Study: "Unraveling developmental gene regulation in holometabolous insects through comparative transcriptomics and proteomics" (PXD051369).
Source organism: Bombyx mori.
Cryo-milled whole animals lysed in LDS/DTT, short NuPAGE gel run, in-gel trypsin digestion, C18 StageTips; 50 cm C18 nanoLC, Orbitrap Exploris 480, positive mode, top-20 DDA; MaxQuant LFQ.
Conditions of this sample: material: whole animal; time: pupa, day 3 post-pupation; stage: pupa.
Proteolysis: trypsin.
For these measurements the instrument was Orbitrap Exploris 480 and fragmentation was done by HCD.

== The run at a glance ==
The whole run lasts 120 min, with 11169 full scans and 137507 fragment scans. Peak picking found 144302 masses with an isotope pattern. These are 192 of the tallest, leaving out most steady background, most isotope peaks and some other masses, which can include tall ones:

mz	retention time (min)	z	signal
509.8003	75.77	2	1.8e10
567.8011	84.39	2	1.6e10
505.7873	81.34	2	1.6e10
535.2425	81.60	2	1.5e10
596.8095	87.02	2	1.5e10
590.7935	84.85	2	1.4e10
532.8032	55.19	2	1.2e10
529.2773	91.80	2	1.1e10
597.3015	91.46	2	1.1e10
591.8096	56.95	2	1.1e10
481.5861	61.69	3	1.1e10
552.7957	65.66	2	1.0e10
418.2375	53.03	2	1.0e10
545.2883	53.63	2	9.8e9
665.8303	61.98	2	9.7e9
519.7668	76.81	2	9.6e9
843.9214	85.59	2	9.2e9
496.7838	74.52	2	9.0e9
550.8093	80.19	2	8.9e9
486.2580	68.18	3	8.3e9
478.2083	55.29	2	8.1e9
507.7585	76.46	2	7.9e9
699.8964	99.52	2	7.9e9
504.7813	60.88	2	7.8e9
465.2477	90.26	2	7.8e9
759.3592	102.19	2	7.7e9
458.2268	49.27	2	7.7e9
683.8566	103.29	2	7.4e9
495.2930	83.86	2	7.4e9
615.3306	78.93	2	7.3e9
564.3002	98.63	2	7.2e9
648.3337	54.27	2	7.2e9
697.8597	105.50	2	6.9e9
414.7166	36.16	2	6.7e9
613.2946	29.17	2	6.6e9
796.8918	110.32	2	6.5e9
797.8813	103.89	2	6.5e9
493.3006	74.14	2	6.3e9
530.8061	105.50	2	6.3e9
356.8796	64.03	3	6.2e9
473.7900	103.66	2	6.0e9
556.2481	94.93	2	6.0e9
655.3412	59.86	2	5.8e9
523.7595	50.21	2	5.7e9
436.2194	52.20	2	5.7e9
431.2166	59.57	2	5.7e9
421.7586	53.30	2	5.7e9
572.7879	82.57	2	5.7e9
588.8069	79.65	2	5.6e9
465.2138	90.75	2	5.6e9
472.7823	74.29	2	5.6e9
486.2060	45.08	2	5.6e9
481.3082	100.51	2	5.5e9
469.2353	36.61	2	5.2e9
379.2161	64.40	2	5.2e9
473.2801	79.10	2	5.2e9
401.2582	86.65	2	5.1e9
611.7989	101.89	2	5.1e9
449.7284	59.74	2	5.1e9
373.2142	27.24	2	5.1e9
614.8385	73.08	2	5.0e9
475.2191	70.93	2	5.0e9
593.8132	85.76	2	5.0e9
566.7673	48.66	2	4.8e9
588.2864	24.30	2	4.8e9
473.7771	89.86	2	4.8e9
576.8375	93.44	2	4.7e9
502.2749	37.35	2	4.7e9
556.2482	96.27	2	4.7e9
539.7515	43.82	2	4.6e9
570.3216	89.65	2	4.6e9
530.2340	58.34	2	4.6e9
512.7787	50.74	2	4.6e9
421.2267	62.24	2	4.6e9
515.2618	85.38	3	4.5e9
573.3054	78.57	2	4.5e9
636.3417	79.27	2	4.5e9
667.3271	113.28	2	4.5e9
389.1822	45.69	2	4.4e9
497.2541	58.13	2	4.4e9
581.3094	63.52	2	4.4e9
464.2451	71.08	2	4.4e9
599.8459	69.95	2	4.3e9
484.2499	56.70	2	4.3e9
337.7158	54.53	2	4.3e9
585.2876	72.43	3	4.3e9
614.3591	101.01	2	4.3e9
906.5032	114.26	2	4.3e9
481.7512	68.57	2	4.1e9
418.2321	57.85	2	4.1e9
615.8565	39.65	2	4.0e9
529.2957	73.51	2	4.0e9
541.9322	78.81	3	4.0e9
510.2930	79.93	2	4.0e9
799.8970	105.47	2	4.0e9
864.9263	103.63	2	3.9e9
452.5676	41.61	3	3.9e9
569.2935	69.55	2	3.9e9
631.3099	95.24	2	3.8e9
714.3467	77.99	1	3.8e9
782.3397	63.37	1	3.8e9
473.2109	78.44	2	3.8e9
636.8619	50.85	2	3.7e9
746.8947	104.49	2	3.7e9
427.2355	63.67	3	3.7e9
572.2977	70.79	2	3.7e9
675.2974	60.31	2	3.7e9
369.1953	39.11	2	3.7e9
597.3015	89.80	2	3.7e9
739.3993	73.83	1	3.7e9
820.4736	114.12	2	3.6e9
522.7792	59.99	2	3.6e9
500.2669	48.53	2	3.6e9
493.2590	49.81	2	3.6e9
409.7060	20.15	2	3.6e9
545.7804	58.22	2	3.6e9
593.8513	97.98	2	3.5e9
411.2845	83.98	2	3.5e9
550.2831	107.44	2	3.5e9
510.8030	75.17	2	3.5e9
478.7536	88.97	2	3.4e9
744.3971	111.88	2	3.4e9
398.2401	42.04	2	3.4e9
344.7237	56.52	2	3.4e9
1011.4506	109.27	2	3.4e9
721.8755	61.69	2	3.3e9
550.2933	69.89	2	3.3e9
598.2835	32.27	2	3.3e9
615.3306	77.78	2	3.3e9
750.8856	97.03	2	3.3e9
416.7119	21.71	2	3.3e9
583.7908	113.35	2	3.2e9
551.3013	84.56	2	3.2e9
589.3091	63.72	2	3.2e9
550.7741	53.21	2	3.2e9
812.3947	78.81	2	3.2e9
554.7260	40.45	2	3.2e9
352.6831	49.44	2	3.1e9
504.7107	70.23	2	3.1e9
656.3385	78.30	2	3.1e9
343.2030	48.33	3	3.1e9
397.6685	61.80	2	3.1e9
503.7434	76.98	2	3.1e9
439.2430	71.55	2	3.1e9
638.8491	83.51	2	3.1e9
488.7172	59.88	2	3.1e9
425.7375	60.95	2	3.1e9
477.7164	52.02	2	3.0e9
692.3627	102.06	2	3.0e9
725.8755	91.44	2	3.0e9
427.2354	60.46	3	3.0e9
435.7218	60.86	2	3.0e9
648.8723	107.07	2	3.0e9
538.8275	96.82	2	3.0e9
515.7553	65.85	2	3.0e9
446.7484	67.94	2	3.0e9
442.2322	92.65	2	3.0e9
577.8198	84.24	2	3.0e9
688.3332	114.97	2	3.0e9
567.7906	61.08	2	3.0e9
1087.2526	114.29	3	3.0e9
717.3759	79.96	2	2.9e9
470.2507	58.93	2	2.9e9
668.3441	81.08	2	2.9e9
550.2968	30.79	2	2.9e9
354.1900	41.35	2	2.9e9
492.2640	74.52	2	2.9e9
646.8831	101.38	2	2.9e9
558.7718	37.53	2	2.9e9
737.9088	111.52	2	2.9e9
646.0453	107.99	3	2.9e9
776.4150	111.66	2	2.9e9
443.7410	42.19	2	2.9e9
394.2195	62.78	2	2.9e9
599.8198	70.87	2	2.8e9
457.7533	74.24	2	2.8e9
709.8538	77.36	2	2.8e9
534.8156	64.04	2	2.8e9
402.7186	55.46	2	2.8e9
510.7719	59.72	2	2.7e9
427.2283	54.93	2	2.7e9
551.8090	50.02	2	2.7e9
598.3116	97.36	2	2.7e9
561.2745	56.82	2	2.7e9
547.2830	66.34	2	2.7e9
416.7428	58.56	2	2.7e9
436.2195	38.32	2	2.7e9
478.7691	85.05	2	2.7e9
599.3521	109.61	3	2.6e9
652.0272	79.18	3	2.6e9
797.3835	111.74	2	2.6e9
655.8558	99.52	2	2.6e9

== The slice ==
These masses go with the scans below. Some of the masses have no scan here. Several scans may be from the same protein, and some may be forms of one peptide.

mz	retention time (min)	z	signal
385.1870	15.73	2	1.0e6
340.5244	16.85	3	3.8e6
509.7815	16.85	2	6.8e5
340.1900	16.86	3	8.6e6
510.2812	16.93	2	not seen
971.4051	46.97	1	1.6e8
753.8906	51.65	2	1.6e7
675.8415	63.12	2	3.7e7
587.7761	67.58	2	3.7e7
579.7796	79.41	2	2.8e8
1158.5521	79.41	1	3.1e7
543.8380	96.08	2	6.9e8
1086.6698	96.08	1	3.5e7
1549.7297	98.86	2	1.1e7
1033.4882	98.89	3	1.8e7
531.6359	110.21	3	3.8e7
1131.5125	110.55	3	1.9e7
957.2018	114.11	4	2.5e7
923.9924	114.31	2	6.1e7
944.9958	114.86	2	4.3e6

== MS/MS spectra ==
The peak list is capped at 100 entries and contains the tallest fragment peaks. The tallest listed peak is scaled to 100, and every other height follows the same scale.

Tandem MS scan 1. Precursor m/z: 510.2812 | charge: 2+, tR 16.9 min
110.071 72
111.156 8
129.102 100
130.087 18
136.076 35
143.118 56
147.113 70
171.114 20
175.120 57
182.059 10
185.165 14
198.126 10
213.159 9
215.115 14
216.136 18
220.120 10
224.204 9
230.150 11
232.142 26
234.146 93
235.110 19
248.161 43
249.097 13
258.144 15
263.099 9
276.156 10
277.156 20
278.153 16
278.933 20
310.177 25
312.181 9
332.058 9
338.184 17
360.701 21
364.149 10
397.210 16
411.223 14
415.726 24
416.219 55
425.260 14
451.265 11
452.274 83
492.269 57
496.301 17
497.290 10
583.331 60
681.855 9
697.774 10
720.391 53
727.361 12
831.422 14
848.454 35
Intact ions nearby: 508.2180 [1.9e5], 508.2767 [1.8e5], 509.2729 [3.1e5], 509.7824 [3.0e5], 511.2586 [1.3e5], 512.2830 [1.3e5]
Ranked matches:
1. AVQHSALHR with an M+1 precursor | confident, 99%
Source protein: Chitinase-related protein 1 (BmChiR1, Q9BLI6)
Peak assignments:
- 110.071: immonium H
- 143.118: a2
- 171.114: b2
- 175.120: y1
- 312.181: y2
- 360.701: y6^2
- 415.726: y7-H2O^2
- 416.219: y7-NH3^2
- 425.260: y3
- 496.301: y4
- 583.331: y5
- 720.391: y6
- 831.422: y7-NH3
- 848.454: y7

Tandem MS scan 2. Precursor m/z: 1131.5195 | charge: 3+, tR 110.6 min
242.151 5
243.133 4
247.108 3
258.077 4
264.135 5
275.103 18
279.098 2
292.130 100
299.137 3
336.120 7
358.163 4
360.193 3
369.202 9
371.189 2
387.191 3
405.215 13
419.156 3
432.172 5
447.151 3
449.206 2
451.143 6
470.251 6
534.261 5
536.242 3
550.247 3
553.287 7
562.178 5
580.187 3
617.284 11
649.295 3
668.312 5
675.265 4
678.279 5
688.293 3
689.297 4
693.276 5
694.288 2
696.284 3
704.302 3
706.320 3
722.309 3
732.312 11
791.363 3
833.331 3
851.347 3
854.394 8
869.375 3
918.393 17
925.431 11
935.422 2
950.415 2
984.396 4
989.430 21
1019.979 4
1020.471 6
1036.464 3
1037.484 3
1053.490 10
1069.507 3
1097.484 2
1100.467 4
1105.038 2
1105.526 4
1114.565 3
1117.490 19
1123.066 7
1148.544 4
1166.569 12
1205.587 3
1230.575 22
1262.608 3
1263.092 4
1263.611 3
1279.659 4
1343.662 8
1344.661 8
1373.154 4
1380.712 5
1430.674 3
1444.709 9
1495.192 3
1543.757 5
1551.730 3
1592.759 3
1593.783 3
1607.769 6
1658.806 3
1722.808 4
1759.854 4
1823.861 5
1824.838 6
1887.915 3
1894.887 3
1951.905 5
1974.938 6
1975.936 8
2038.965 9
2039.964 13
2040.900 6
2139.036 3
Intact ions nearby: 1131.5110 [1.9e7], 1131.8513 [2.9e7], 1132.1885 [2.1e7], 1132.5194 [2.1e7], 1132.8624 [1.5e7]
Ranked matches:
1. YQIEDGYDLSAVSGATDYTILQAWDM(ox)THGR | confident, 99%
Source protein: Chitinase-related protein 1 (BmChiR1, Q9BLI6)
Peak assignments:
- 242.151: int QI
- 243.133: int IE
- 264.135: a2
- 275.103: b2-NH3
- 279.098: int YD
- 292.130: b2
- 336.120: int DGY
- 358.163: int IED
- 369.202: y3
- 387.191: int DLSA
- 405.215: b3
- 449.206: int GYDL
- 470.251: y4
- 534.261: b4
- 550.247: y9-H2O^2
- 553.287: y5-CH4SO
- 617.284: y5
- 649.295: b5
- 668.312: y6-CH4SO
- 688.293: b6-H2O
- 706.320: b6
- 732.312: y6
- 854.394: y7-CH4SO
- 869.375: b7
- 918.393: y7
- 925.431: y8-CH4SO
- 984.396: b8
- 989.430: y8
- 1019.979: y18^2
- 1020.471: y18^2 13C
- 1053.490: y9-CH4SO
- 1069.507: y19^2
- 1097.484: b9
- 1100.467: y9-NH3
- 1105.038: y20^2
- 1117.490: y9
- 1148.544: y21^2
- 1230.575: y10
- 1262.608: y23^2
- 1279.659: y11-CH4SO
- 1343.662: y11
- 1344.661: y11 13C
- 1380.712: y12-CH4SO
- 1444.709: y12
- 1551.730: b15-H2O
- 1607.769: y13
- 1658.806: y14-CH4SO
- 1722.808: y14
- 1759.854: y15-CH4SO
- 1823.861: y15
- 1887.915: y17-CH4SO
- 1894.887: y16
- 1951.905: y17
- 1974.938: y18-CH4SO
- 1975.936: y18-CH4SO 13C
- 2038.965: y18
- 2039.964: y18 13C

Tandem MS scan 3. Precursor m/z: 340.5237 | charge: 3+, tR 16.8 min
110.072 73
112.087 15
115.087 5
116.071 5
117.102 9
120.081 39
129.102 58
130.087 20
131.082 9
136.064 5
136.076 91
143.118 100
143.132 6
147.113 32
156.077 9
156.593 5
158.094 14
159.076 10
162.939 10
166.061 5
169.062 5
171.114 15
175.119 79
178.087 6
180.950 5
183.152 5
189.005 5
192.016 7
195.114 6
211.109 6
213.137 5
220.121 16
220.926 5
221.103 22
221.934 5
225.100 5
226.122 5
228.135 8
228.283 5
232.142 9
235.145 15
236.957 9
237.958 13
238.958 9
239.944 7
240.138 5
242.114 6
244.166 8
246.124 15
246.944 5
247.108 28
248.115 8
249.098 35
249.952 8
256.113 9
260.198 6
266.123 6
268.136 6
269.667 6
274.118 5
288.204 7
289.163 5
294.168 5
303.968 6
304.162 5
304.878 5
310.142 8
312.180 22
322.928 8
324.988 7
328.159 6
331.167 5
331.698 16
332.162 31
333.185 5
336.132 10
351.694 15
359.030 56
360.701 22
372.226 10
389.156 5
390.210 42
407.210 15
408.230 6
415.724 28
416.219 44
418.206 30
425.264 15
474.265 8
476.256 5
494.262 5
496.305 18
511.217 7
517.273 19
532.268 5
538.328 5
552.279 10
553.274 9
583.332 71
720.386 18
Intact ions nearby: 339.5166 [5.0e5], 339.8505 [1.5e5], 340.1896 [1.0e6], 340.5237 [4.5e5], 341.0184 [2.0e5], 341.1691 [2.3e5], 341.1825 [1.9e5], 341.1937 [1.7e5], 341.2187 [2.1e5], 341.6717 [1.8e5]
Ranked matches:
1. AVQHSALHR with an M+1 precursor | confident, 99%
Source protein: Chitinase-related protein 1 (BmChiR1, Q9BLI6)
Peak assignments:
- 110.072: immonium H
- 112.087: immonium R-NH3
- 143.118: a2
- 156.593: y2^2
- 158.094: y1-NH3
- 171.114: b2
- 175.119: y1
- 213.137: y3^2
- 240.138: y4-NH3^2
- 294.168: y2-H2O
- 312.180: y2
- 351.694: y6-H2O^2
- 360.701: y6^2
- 415.724: y7-H2O^2
- 416.219: y7-NH3^2
- 425.264: y3
- 474.265: y8^2
- 496.305: y4
- 583.332: y5
- 720.386: y6

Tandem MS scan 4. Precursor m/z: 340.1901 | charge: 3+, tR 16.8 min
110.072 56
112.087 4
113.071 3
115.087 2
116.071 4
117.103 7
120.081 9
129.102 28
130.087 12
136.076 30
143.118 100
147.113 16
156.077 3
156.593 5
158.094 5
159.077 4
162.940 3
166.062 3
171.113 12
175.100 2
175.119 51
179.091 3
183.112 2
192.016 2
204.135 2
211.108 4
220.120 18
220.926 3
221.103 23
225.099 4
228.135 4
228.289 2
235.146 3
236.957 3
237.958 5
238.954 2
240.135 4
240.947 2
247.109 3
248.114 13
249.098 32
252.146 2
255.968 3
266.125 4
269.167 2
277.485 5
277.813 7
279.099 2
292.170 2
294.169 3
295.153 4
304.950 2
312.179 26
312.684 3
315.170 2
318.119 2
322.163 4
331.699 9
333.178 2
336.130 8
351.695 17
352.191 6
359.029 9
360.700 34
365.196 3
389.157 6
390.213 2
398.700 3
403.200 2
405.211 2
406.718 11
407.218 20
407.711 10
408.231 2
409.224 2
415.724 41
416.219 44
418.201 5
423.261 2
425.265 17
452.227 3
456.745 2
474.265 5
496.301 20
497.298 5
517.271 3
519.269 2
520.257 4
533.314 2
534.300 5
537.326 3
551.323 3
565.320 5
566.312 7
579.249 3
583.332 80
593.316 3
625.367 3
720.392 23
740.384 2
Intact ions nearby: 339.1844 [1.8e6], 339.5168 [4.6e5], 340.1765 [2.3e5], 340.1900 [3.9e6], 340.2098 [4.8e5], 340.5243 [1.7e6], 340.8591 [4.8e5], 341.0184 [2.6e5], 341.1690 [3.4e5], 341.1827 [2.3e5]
Ranked matches:
1. AVQHSALHR | confident, 99%
Source protein: Chitinase-related protein 1 (BmChiR1, Q9BLI6)
Peak assignments:
- 110.072: immonium H
- 112.087: immonium R-NH3
- 143.118: a2
- 156.593: y2^2
- 158.094: y1-NH3
- 159.077: int SA
- 171.113: b2
- 175.119: y1
- 225.099: int HS
- 228.135: int VQ
- 266.125: int QH
- 292.170: y5^2
- 294.169: y2-H2O
- 295.153: y2-NH3
- 312.179: y2
- 351.695: y6-H2O^2
- 360.700: y6^2
- 365.196: int VQH
- 409.224: int HSAL
- 415.724: y7-H2O^2
- 416.219: y7-NH3^2
- 425.265: y3
- 452.227: int VQHS
- 474.265: y8^2
- 496.301: y4
- 565.320: y5-H2O
- 566.312: y5-NH3
- 583.332: y5
- 720.392: y6

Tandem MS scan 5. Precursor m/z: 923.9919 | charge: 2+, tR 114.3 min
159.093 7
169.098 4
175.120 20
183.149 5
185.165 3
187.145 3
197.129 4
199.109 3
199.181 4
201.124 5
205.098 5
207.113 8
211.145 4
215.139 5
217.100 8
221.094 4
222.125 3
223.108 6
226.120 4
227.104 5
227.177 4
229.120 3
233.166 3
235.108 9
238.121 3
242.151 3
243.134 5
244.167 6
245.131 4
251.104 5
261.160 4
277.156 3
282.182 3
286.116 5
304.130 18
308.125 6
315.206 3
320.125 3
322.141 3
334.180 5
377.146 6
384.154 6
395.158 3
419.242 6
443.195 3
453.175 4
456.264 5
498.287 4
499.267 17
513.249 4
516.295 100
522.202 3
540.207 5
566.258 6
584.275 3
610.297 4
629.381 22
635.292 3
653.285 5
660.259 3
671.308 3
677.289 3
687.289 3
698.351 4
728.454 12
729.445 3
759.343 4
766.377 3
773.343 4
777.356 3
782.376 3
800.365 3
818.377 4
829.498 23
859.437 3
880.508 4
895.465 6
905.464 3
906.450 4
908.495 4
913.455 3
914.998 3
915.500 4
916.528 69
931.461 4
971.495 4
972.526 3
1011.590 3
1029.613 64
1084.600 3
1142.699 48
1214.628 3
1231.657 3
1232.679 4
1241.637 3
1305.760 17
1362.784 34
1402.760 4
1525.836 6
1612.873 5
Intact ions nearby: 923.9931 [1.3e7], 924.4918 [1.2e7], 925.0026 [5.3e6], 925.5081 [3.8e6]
Ranked matches:
1. FSSYGYLLSTVLPPFR | confident, 99%
Source protein: Chitinase-related protein 1 (BmChiR1, Q9BLI6)
Peak assignments:
- 175.120: y1
- 183.149: int LP-CO
- 199.181: int LL-CO
- 201.124: int LS
- 207.113: a2
- 211.145: int LP
- 217.100: b2-H2O
- 221.094: int YG
- 223.108: int SY-CO
- 227.177: int LL
- 235.108: b2
- 245.131: int PF
- 251.104: int SY
- 277.156: int YL
- 304.130: b3-H2O
- 308.125: int SYG
- 322.141: b3
- 334.180: int GYL
- 384.154: int YGY
- 395.158: int SSYG
- 419.242: y3
- 498.287: y4-H2O
- 499.267: y4-NH3
- 516.295: y4
- 629.381: y5
- 728.454: y6
- 800.365: b7-H2O
- 818.377: b7
- 829.498: y7
- 913.455: b8-H2O
- 914.998: precursor-H2O^2
- 915.500: precursor-H2O^2 13C
- 916.528: y8
- 931.461: b8
- 1029.613: y9
- 1142.699: y10
- 1305.760: y11
- 1362.784: y12
- 1525.836: y13
- 1612.873: y14

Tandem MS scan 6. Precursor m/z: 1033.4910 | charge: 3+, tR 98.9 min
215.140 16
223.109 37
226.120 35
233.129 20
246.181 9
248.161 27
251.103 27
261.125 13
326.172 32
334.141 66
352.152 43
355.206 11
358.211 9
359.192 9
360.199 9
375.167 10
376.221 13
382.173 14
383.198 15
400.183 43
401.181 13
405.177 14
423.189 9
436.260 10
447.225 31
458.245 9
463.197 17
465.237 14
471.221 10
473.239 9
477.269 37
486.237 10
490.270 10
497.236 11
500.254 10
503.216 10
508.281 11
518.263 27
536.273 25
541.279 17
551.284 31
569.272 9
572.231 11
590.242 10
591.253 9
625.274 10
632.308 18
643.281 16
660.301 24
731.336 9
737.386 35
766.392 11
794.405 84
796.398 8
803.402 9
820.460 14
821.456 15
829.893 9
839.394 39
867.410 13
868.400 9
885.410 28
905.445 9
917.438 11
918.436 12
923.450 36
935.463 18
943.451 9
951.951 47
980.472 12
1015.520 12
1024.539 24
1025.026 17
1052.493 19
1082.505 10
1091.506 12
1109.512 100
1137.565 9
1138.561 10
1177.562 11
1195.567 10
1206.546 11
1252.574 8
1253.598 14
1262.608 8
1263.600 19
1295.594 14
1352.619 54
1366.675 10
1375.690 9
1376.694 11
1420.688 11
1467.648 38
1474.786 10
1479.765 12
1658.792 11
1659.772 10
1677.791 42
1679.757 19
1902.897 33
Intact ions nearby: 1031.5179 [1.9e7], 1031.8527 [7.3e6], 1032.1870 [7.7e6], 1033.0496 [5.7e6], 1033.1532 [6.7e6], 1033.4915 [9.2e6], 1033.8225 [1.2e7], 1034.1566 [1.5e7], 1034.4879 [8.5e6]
Ranked matches:
1. SYTLAPSTNPYPGAPIDGWGEEGPYTQTK with an M+1 precursor | confident, 99%
Source protein: Chitinase-related protein 1 (BmChiR1, Q9BLI6)
Peak assignments:
- 215.140: int TL
- 223.109: a2
- 226.120: int PGA
- 233.129: int PY-CO
- 248.161: y2
- 251.103: b2
- 261.125: int PY
- 326.172: int PID
- 334.141: b3-H2O
- 352.152: b3
- 358.211: y3-H2O
- 359.192: y3-NH3
- 375.167: int NPY
- 376.221: y3
- 400.183: int PSTN
- 436.260: int PGAPI
- 447.225: b4-H2O
- 465.237: b4
- 477.269: y4
- 486.237: int PYPGA
- 497.236: int PSTNP
- 508.281: a5
- 518.263: b5-H2O
- 536.273: b5
- 551.284: int PGAPID
- 569.272: int PIDGW
- 660.301: int PSTNPY
- 737.386: y6
- 794.405: y7
- 803.402: b8-H2O
- 839.394: y15^2
- 905.445: y8-H2O
- 917.438: b9-H2O
- 918.436: b9-H2O 13C
- 923.450: y8
- 951.951: y18^2
- 1052.493: y9
- 1091.506: y10-H2O
- 1109.512: y10
- 1177.562: b11-H2O
- 1195.567: b11
- 1295.594: y11
- 1352.619: y12
- 1420.688: b14
- 1467.648: y13
- 1659.772: y15-H2O
- 1677.791: y15
- 1902.897: y18

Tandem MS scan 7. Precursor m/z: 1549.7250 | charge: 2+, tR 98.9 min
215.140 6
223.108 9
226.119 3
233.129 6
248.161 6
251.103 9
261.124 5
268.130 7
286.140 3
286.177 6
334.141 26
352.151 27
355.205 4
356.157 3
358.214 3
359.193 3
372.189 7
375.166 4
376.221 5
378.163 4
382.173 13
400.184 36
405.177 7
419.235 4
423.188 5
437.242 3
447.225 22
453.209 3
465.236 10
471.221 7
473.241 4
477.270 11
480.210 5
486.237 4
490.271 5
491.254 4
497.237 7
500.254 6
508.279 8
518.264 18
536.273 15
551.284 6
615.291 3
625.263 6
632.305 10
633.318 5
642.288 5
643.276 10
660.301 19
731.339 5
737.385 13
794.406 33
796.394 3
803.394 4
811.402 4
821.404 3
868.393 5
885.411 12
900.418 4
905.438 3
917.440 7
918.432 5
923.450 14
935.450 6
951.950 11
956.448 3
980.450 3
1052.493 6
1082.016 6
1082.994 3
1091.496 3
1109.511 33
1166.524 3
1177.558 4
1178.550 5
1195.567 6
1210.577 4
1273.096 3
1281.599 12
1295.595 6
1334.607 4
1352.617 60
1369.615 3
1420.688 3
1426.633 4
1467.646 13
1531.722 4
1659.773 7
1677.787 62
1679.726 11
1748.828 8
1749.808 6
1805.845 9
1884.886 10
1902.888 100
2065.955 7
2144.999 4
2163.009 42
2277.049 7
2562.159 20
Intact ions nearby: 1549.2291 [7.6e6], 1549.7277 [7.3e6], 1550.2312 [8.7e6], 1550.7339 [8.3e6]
Ranked matches:
1. SYTLAPSTNPYPGAPIDGWGEEGPYTQTK with an M+1 precursor | confident, 99%
Source protein: Chitinase-related protein 1 (BmChiR1, Q9BLI6)
Peak assignments:
- 215.140: int TL
- 223.108: a2
- 226.119: int PGA
- 233.129: int PY-CO
- 248.161: y2
- 251.103: b2
- 261.124: int PY
- 268.130: int PST-H2O
- 286.140: int PST
- 286.177: int TLA
- 334.141: b3-H2O
- 352.151: b3
- 358.214: y3-H2O
- 359.193: y3-NH3
- 375.166: int NPY
- 376.221: y3
- 400.184: int PSTN
- 437.242: a4
- 447.225: b4-H2O
- 465.236: b4
- 477.270: y4
- 486.237: int PYPGA
- 497.237: int PSTNP
- 508.279: a5
- 518.264: b5-H2O
- 536.273: b5
- 551.284: int PGAPID
- 660.301: int PSTNPY
- 737.385: y6
- 794.406: y7
- 803.394: b8-H2O
- 821.404: b8
- 905.438: y8-H2O
- 917.440: b9-H2O
- 918.432: b9-NH3
- 923.450: y8
- 935.450: b9
- 951.950: y18^2
- 1052.493: y9
- 1082.016: y20^2
- 1091.496: y10-H2O
- 1109.511: y10
- 1177.558: b11-H2O
- 1178.550: b11-NH3
- 1195.567: b11
- 1273.096: y24-NH3^2
- 1281.599: y24^2
- 1295.595: y11
- 1334.607: y12-H2O
- 1352.617: y12
- 1420.688: b14
- 1467.646: y13
- 1659.773: y15-H2O
- 1677.787: y15
- 1748.828: y16
- 1805.845: y17
- 1884.886: y18-H2O
- 1902.888: y18
- 2065.955: y19
- 2144.999: y20-H2O
- 2163.009: y20
- 2277.049: y21

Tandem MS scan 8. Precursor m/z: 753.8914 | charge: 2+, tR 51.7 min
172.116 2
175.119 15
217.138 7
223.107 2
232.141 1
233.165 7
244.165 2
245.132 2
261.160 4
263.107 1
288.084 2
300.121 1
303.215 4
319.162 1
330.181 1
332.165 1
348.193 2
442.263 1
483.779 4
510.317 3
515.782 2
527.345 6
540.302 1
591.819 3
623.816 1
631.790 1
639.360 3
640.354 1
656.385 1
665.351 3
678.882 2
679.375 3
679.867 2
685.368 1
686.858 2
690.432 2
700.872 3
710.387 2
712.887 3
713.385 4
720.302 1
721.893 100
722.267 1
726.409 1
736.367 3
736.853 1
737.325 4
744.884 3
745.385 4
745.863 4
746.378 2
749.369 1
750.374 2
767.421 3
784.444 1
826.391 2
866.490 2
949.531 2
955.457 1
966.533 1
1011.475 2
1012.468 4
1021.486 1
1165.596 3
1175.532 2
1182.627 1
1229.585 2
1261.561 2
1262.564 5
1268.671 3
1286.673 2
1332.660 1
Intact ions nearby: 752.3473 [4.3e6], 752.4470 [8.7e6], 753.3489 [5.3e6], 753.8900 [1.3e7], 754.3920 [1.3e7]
Ranked matches:
1. LFSEM(ox)VQEPVRR | confident, 99%
Source protein: Chitinase-related protein 1 (BmChiR1, Q9BLI6)
Peak assignments:
- 175.119: y1
- 233.165: a2
- 261.160: b2
- 330.181: b3-H2O
- 348.193: b3
- 442.263: y7^2
- 483.779: y8-CH4SO^2
- 510.317: y4-NH3
- 515.782: y8^2
- 527.345: y4
- 591.819: y10-CH4SO^2
- 623.816: y10^2
- 639.360: y5-NH3
- 656.385: y5
- 721.893: precursor-CH4SO^2
- 744.884: precursor-H2O^2
- 745.385: precursor-NH3^2
- 767.421: y6-NH3
- 784.444: y6
- 866.490: y7-NH3
- 1182.627: y10-CH4SO
- 1268.671: b11-CH4SO
- 1332.660: b11

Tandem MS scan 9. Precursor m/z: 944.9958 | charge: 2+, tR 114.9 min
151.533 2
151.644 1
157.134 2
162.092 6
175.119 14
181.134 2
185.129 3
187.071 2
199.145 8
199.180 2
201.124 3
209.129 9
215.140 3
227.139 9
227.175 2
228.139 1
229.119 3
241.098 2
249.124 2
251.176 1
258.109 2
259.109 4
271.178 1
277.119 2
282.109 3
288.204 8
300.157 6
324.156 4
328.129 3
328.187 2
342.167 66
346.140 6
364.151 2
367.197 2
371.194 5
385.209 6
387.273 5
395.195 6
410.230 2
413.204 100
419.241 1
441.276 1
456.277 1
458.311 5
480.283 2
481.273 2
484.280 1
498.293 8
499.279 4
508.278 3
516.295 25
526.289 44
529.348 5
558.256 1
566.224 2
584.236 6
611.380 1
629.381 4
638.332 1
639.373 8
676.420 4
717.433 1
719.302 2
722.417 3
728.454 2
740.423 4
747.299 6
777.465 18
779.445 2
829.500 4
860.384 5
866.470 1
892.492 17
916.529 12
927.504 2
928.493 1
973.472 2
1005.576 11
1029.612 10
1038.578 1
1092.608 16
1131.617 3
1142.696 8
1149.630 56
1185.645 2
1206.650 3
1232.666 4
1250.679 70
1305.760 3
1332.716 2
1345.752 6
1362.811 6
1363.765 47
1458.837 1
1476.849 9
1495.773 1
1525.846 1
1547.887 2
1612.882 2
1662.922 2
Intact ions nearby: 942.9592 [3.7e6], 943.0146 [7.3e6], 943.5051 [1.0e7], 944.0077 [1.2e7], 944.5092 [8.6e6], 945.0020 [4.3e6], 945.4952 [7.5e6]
Relative to scan 5, the neutral mass is about 42.01 Da heavier. The peaks in common include that scan's y6, y7, y8, y9, y10, y11, y13 and y14. Moved by the same mass: that scan's b2 to 277.119, b3 to 364.151, b7 to 860.384, b8 to 973.472.
Ranked matches:
1. (ac)-FSSYGYLLSTVLPPFR | probable, 85%
Source protein: Chitinase-related protein 1 (BmChiR1, Q9BLI6)
Peak assignments:
- 162.092: a1
- 175.119: y1
- 249.124: a2
- 259.109: b2-H2O
- 277.119: b2
- 346.140: b3-H2O
- 364.151: b3
- 419.241: y3
- 516.295: y4
- 566.224: b5-H2O
- 584.236: b5
- 629.381: y5
- 719.302: a6
- 728.454: y6
- 747.299: b6
- 829.500: y7
- 860.384: b7
- 916.529: y8
- 973.472: b8
- 1029.612: y9
- 1142.696: y10
- 1305.760: y11
- 1345.752: y12-NH3
- 1525.846: y13
- 1612.882: y14

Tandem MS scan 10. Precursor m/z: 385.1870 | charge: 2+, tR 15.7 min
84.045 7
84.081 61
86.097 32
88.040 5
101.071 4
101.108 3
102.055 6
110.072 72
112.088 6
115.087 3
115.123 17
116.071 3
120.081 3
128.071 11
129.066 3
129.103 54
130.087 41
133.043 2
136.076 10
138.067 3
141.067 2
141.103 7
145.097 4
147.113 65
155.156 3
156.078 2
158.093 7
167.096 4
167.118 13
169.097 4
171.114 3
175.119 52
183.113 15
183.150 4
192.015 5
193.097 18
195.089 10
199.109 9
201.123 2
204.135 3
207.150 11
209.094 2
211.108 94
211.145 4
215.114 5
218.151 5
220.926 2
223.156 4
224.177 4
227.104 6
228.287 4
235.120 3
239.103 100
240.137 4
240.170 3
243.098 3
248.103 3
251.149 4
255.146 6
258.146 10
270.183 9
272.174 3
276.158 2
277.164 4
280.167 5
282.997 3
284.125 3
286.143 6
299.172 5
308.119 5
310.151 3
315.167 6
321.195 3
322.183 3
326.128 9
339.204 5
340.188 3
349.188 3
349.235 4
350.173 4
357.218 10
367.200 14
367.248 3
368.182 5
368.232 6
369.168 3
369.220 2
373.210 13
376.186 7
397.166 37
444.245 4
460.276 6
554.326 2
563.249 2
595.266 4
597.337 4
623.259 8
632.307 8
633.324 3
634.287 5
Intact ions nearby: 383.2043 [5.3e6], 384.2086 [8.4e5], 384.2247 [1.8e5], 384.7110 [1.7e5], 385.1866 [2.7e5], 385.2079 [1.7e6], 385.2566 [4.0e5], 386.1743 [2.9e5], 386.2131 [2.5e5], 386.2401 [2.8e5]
Ranked matches:
1. HGMAPEK | confident, 99%
Source protein: Chitinase-related protein 1 (BmChiR1, Q9BLI6)
Peak assignments:
- 84.045: immonium E-H2O
- 84.081: immonium K-NH3
- 101.108: immonium K
- 102.055: immonium E
- 110.072: immonium H
- 129.103: y1-H2O
- 130.087: y1-NH3
- 147.113: y1
- 167.096: a2
- 195.089: b2
- 258.146: y2-H2O
- 276.158: y2
- 308.119: b3-H2O
- 326.128: b3
- 373.210: y3
- 376.186: precursor-H2O^2
- 397.166: b4
- 444.245: y4
- 595.266: a6
- 623.259: b6
- 632.307: y6

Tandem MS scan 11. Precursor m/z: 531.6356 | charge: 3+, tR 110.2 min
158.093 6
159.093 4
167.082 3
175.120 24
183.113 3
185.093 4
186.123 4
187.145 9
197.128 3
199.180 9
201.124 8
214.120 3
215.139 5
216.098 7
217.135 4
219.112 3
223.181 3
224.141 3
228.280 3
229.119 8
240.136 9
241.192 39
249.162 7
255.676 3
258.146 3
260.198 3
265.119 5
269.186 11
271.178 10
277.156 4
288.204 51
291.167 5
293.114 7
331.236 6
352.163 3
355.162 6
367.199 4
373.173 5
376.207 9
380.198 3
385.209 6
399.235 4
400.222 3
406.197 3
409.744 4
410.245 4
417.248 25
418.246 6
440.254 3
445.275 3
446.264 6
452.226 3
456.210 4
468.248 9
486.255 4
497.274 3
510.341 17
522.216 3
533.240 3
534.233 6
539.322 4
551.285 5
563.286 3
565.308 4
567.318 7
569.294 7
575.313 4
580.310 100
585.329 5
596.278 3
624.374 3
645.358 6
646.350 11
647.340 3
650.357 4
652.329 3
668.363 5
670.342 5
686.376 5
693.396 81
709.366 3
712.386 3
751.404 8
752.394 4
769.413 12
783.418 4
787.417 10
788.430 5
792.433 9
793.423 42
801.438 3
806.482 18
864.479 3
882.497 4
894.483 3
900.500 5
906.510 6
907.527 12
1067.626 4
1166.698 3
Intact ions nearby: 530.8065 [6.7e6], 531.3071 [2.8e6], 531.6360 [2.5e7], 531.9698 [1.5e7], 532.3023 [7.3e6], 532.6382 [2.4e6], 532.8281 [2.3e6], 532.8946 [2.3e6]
Ranked matches:
1. EKDLVTTLLYEIR | confident, 99%
Source protein: Chitinase-related protein 1 (BmChiR1, Q9BLI6)
Peak assignments:
- 158.093: y1-NH3
- 175.120: y1
- 183.113: int VT-H2O
- 187.145: int TL-CO
- 197.128: int TL-H2O
- 201.124: int VT
- 215.139: int TL
- 229.119: int DL
- 240.136: b2-H2O
- 249.162: int LY-CO
- 258.146: b2
- 265.119: int YE-CO
- 271.178: y2-NH3
- 277.156: int LY
- 288.204: y2
- 293.114: int YE
- 355.162: b3-H2O
- 373.173: b3
- 385.209: b7-H2O^2
- 399.235: y3-H2O
- 400.222: y3-NH3
- 406.197: int LYE
- 417.248: y3
- 468.248: b4-H2O
- 486.255: b4
- 563.286: y4-NH3
- 567.318: b5-H2O
- 580.310: y4
- 585.329: b5
- 668.363: b6-H2O
- 686.376: b6
- 693.396: y5
- 769.413: b7-H2O
- 787.417: b7
- 806.482: y6
- 882.497: b8-H2O
- 900.500: b8
- 907.527: y7

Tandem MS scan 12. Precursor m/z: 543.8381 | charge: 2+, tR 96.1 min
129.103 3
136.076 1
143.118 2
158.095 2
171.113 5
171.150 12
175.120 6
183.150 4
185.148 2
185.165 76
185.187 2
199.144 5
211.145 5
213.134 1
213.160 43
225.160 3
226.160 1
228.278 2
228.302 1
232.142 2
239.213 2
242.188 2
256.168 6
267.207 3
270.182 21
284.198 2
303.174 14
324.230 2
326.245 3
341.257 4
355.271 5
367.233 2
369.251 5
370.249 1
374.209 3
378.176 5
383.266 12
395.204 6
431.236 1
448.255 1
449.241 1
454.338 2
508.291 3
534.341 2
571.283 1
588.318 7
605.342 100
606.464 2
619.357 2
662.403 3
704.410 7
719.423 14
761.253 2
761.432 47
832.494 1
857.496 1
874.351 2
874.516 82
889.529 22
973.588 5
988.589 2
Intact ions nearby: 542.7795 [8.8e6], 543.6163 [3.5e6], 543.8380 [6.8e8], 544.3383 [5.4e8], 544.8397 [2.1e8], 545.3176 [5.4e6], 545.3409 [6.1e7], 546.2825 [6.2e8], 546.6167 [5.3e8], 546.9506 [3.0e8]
Ranked matches:
1. LVLGVPLYGR | confident, 99%
Source protein: Chitinase-related protein 1 (BmChiR1, Q9BLI6)
Peak assignments:
- 136.076: immonium Y
- 143.118: int LG-CO
- 158.095: y1-NH3
- 171.113: int LG
- 175.120: y1
- 183.150: int PL-CO
- 185.165: a2
- 211.145: int PL
- 213.160: b2
- 232.142: y2
- 270.182: int VLG
- 303.174: y5^2
- 326.245: b3
- 355.271: a4
- 367.233: int LGVP
- 374.209: int PLY
- 378.176: y3-NH3
- 383.266: b4
- 395.204: y3
- 508.291: y4
- 588.318: y5-NH3
- 605.342: y5
- 704.410: y6
- 761.432: y7
- 857.496: y8-NH3
- 874.516: y8
- 973.588: y9
Further peaks fit a co-eluting peptide: VVGLGGAFVLR (2+), giving b2 199.144, b3 256.168, b4 369.251, y4 534.341, y6 662.403, y7 719.423, y9 889.529

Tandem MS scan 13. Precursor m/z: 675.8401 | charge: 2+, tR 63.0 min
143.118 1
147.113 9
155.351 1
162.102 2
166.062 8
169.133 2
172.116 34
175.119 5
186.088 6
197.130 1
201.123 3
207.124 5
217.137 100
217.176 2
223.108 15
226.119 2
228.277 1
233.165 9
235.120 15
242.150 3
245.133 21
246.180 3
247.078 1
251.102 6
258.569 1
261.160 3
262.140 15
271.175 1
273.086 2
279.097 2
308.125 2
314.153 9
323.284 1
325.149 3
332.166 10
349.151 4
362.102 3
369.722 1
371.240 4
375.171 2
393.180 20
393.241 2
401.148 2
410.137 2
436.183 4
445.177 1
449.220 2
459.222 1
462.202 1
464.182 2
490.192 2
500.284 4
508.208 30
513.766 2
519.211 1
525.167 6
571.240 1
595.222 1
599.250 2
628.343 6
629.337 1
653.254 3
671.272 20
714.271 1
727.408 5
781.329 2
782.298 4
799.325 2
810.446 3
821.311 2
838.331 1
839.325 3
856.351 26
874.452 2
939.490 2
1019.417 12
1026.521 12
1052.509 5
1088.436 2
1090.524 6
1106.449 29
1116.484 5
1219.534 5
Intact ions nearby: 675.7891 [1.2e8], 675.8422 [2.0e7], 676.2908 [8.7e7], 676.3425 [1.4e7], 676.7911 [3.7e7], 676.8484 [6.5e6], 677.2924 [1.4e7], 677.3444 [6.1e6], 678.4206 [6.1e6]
Relative to scan 8, this peptide measures about 156.10 Da lighter. Recurring here: scan 8's b2 and y1. Shifted by that mass: scan 8's y4 to 371.240 (y3 here), y5 to 500.284 (y4 here), y6 to 628.343 (y5 here).
Ranked matches:
1. LFSEM(ox)VQEPVR | probable, 90%
Source protein: Chitinase-related protein 1 (BmChiR1, Q9BLI6)
Peak assignments:
- 175.119: y1
- 233.165: a2
- 261.160: b2
- 371.240: y3
- 459.222: b4-H2O
- 500.284: y4
- 628.343: y5
- 727.408: y6
- 810.446: y7-CH4SO
- 874.452: y7
- 939.490: y8-CH4SO
- 1026.521: y9-CH4SO
- 1090.524: y9

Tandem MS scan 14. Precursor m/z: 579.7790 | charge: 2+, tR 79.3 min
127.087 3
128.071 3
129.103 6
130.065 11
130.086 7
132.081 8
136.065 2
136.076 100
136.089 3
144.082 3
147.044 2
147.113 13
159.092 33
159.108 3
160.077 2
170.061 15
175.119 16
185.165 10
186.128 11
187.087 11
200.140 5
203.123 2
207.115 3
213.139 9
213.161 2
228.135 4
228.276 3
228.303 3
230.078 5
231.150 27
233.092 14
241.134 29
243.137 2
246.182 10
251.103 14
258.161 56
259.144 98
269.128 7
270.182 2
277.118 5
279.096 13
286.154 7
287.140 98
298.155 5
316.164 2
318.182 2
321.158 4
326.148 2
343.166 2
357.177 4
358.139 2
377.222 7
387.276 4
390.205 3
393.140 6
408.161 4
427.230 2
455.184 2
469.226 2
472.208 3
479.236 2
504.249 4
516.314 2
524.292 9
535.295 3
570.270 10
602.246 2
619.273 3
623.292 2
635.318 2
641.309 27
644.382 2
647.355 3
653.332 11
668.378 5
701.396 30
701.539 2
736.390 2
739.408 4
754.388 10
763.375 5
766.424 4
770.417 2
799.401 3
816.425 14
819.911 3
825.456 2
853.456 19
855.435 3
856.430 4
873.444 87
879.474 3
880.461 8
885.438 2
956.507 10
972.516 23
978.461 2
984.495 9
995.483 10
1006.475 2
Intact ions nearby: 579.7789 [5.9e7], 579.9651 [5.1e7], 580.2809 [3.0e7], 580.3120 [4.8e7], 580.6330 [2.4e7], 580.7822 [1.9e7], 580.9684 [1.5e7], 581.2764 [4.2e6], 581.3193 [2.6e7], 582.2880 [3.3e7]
Ranked matches:
1. YDNIEFMVK | confident, 99%
Source protein: Chitinase-related protein 1 (BmChiR1, Q9BLI6)
Peak assignments:
- 129.103: y1-H2O
- 130.086: y1-NH3
- 136.076: immonium Y
- 147.113: y1
- 246.182: y2
- 251.103: a2
- 279.096: b2
- 377.222: y3
- 393.140: b3
- 524.292: y4
- 635.318: y5-H2O
- 653.332: y5
- 766.424: y6
- 880.461: y7
- 978.461: y8-NH3
- 995.483: y8
Further peaks fit a co-eluting peptide: VLSRPDANMLATMYR (3+), giving y1 175.119, b2 213.161, y3 469.226, y4 570.270, y5 641.309, b6 668.378, b7 739.408, y6 754.388, b8 853.456, y7 885.438, b9 984.495

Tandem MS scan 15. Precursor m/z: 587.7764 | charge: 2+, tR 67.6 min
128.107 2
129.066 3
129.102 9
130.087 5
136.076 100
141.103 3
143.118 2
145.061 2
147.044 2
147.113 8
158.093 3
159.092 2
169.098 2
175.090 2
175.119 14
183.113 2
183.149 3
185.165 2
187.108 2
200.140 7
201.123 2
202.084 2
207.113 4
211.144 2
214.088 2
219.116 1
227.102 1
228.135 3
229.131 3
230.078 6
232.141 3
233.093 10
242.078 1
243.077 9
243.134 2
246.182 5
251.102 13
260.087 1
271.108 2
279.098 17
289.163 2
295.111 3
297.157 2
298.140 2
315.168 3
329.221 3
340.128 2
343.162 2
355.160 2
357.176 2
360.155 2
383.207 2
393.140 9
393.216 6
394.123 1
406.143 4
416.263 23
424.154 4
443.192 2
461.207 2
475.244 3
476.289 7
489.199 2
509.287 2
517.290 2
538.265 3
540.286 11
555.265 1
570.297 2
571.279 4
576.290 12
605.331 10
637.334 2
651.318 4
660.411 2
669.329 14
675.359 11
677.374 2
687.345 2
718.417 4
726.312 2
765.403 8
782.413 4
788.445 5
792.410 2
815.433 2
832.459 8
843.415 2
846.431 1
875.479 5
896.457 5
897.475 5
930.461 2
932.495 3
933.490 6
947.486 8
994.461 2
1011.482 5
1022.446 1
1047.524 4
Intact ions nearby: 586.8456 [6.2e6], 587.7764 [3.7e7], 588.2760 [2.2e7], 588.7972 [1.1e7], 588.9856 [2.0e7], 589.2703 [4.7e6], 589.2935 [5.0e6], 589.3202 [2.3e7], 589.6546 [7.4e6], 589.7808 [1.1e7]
Against scan 14, this peptide measures about 15.99 Da heavier. Shared peaks include scan 14's b2, b3, y1 and y2. Shifted by that mass: that scan's y3 to 393.216, y4 to 540.286, y5 to 669.329, y6 to 782.413, y7 to 896.457.
Ranked matches:
1. YDNIEFM(ox)VK | confident, 99%
Source protein: Chitinase-related protein 1 (BmChiR1, Q9BLI6)
Peak assignments:
- 129.102: y1-H2O
- 130.087: y1-NH3
- 136.076: immonium Y
- 147.113: y1
- 200.140: int NI-CO
- 202.084: int DN-CO
- 228.135: int NI
- 230.078: int DN
- 243.134: int IE
- 246.182: y2
- 251.102: a2
- 279.098: b2
- 295.111: int FM(ox)
- 329.221: y3-CH4SO
- 343.162: int DNI
- 357.176: int NIE
- 393.140: b3
- 393.216: y3
- 406.143: int EFM(ox)-H2O
- 424.154: int EFM(ox)
- 476.289: y4-CH4SO
- 489.199: b4-NH3
- 540.286: y4
- 605.331: y5-CH4SO
- 651.318: y5-H2O
- 669.329: y5
- 718.417: y6-CH4SO
- 782.413: y6
- 832.459: y7-CH4SO
- 896.457: y7
- 947.486: y8-CH4SO
- 994.461: y8-NH3
- 1011.482: y8

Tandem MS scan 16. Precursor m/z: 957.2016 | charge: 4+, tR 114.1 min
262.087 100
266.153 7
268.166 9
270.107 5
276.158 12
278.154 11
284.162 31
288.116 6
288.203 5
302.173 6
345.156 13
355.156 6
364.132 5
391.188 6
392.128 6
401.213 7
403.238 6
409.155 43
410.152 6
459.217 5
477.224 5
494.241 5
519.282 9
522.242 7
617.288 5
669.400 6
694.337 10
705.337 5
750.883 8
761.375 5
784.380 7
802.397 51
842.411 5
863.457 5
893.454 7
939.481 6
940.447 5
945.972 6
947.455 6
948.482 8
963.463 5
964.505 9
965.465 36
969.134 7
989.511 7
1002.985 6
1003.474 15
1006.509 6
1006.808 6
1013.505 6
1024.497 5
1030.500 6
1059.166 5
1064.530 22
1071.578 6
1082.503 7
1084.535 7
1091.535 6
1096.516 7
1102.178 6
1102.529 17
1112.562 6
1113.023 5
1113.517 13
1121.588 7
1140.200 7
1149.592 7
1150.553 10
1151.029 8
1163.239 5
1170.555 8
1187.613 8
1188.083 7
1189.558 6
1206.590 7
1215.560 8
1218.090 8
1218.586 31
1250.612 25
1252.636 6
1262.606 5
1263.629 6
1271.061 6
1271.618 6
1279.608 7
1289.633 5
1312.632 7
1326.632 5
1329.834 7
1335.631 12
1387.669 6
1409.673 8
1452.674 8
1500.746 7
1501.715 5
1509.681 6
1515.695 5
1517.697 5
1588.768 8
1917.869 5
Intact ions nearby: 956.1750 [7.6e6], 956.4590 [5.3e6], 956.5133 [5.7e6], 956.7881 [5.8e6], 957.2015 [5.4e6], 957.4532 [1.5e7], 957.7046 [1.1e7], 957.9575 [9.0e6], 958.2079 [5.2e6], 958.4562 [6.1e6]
Ranked matches:
1. NM(ox)FIESALSFLQEHDFDGLDLHWVYPGEKDEK | confident, 99%
Source protein: Chitinase-related protein 1 (BmChiR1, Q9BLI6)
Peak assignments:
- 262.087: b2
- 276.158: y2
- 345.156: b3-CH4SO
- 391.188: y3
- 392.128: b3-NH3
- 409.155: b3
- 494.241: a4
- 519.282: y4
- 522.242: b4
- 617.288: y10-NH3^2
- 694.337: y11^2
- 705.337: y6
- 750.883: y12^2
- 784.380: y7-H2O
- 802.397: y7
- 893.454: y15^2
- 947.455: y8-H2O
- 965.465: y8
- 1024.497: y17^2
- 1059.166: y27^3
- 1064.530: y9
- 1102.178: y28^3
- 1150.553: y19^2
- 1250.612: y10
- 1279.608: b22-H2O^2
- 1326.632: y22-H2O^2
- 1335.631: y22^2
- 1387.669: y11
- 1452.674: y24^2
- 1500.746: y12
- 1509.681: b13-NH3

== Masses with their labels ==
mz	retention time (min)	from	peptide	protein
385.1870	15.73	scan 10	HGMAPEK	BmChiR1
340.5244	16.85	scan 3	AVQHSALHR with an M+1 precursor	BmChiR1
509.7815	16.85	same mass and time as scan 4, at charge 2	AVQHSALHR	BmChiR1
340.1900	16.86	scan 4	AVQHSALHR	BmChiR1
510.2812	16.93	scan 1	AVQHSALHR with an M+1 precursor	BmChiR1
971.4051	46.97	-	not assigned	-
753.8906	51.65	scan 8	LFSEM(ox)VQEPVRR	BmChiR1
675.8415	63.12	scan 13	LFSEM(ox)VQEPVR	BmChiR1
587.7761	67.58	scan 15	YDNIEFM(ox)VK	BmChiR1
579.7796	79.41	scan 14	YDNIEFMVK	BmChiR1
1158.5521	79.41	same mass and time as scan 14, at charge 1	YDNIEFMVK	BmChiR1
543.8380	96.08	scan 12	LVLGVPLYGR	BmChiR1
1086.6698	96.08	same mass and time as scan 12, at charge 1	LVLGVPLYGR	BmChiR1
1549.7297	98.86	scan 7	SYTLAPSTNPYPGAPIDGWGEEGPYTQTK with an M+1 precursor	BmChiR1
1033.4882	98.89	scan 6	SYTLAPSTNPYPGAPIDGWGEEGPYTQTK with an M+1 precursor	BmChiR1
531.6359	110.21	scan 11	EKDLVTTLLYEIR	BmChiR1
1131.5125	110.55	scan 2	YQIEDGYDLSAVSGATDYTILQAWDM(ox)THGR	BmChiR1
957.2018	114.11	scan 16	NM(ox)FIESALSFLQEHDFDGLDLHWVYPGEKDEK	BmChiR1
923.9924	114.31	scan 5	FSSYGYLLSTVLPPFR	BmChiR1
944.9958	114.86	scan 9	(ac)-FSSYGYLLSTVLPPFR	BmChiR1

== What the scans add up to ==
- Scans 1, 2, 3, 4, 5, 6, 7, 8, 9, 10, 11, 12, 13, 14, 15 and 16: 11 peptides of Chitinase-related protein 1 (BmChiR1, Q9BLI6). These scans cover residues 235-291, 294-339, 347-355, 366-374 and 379-424 of its 1080 residues.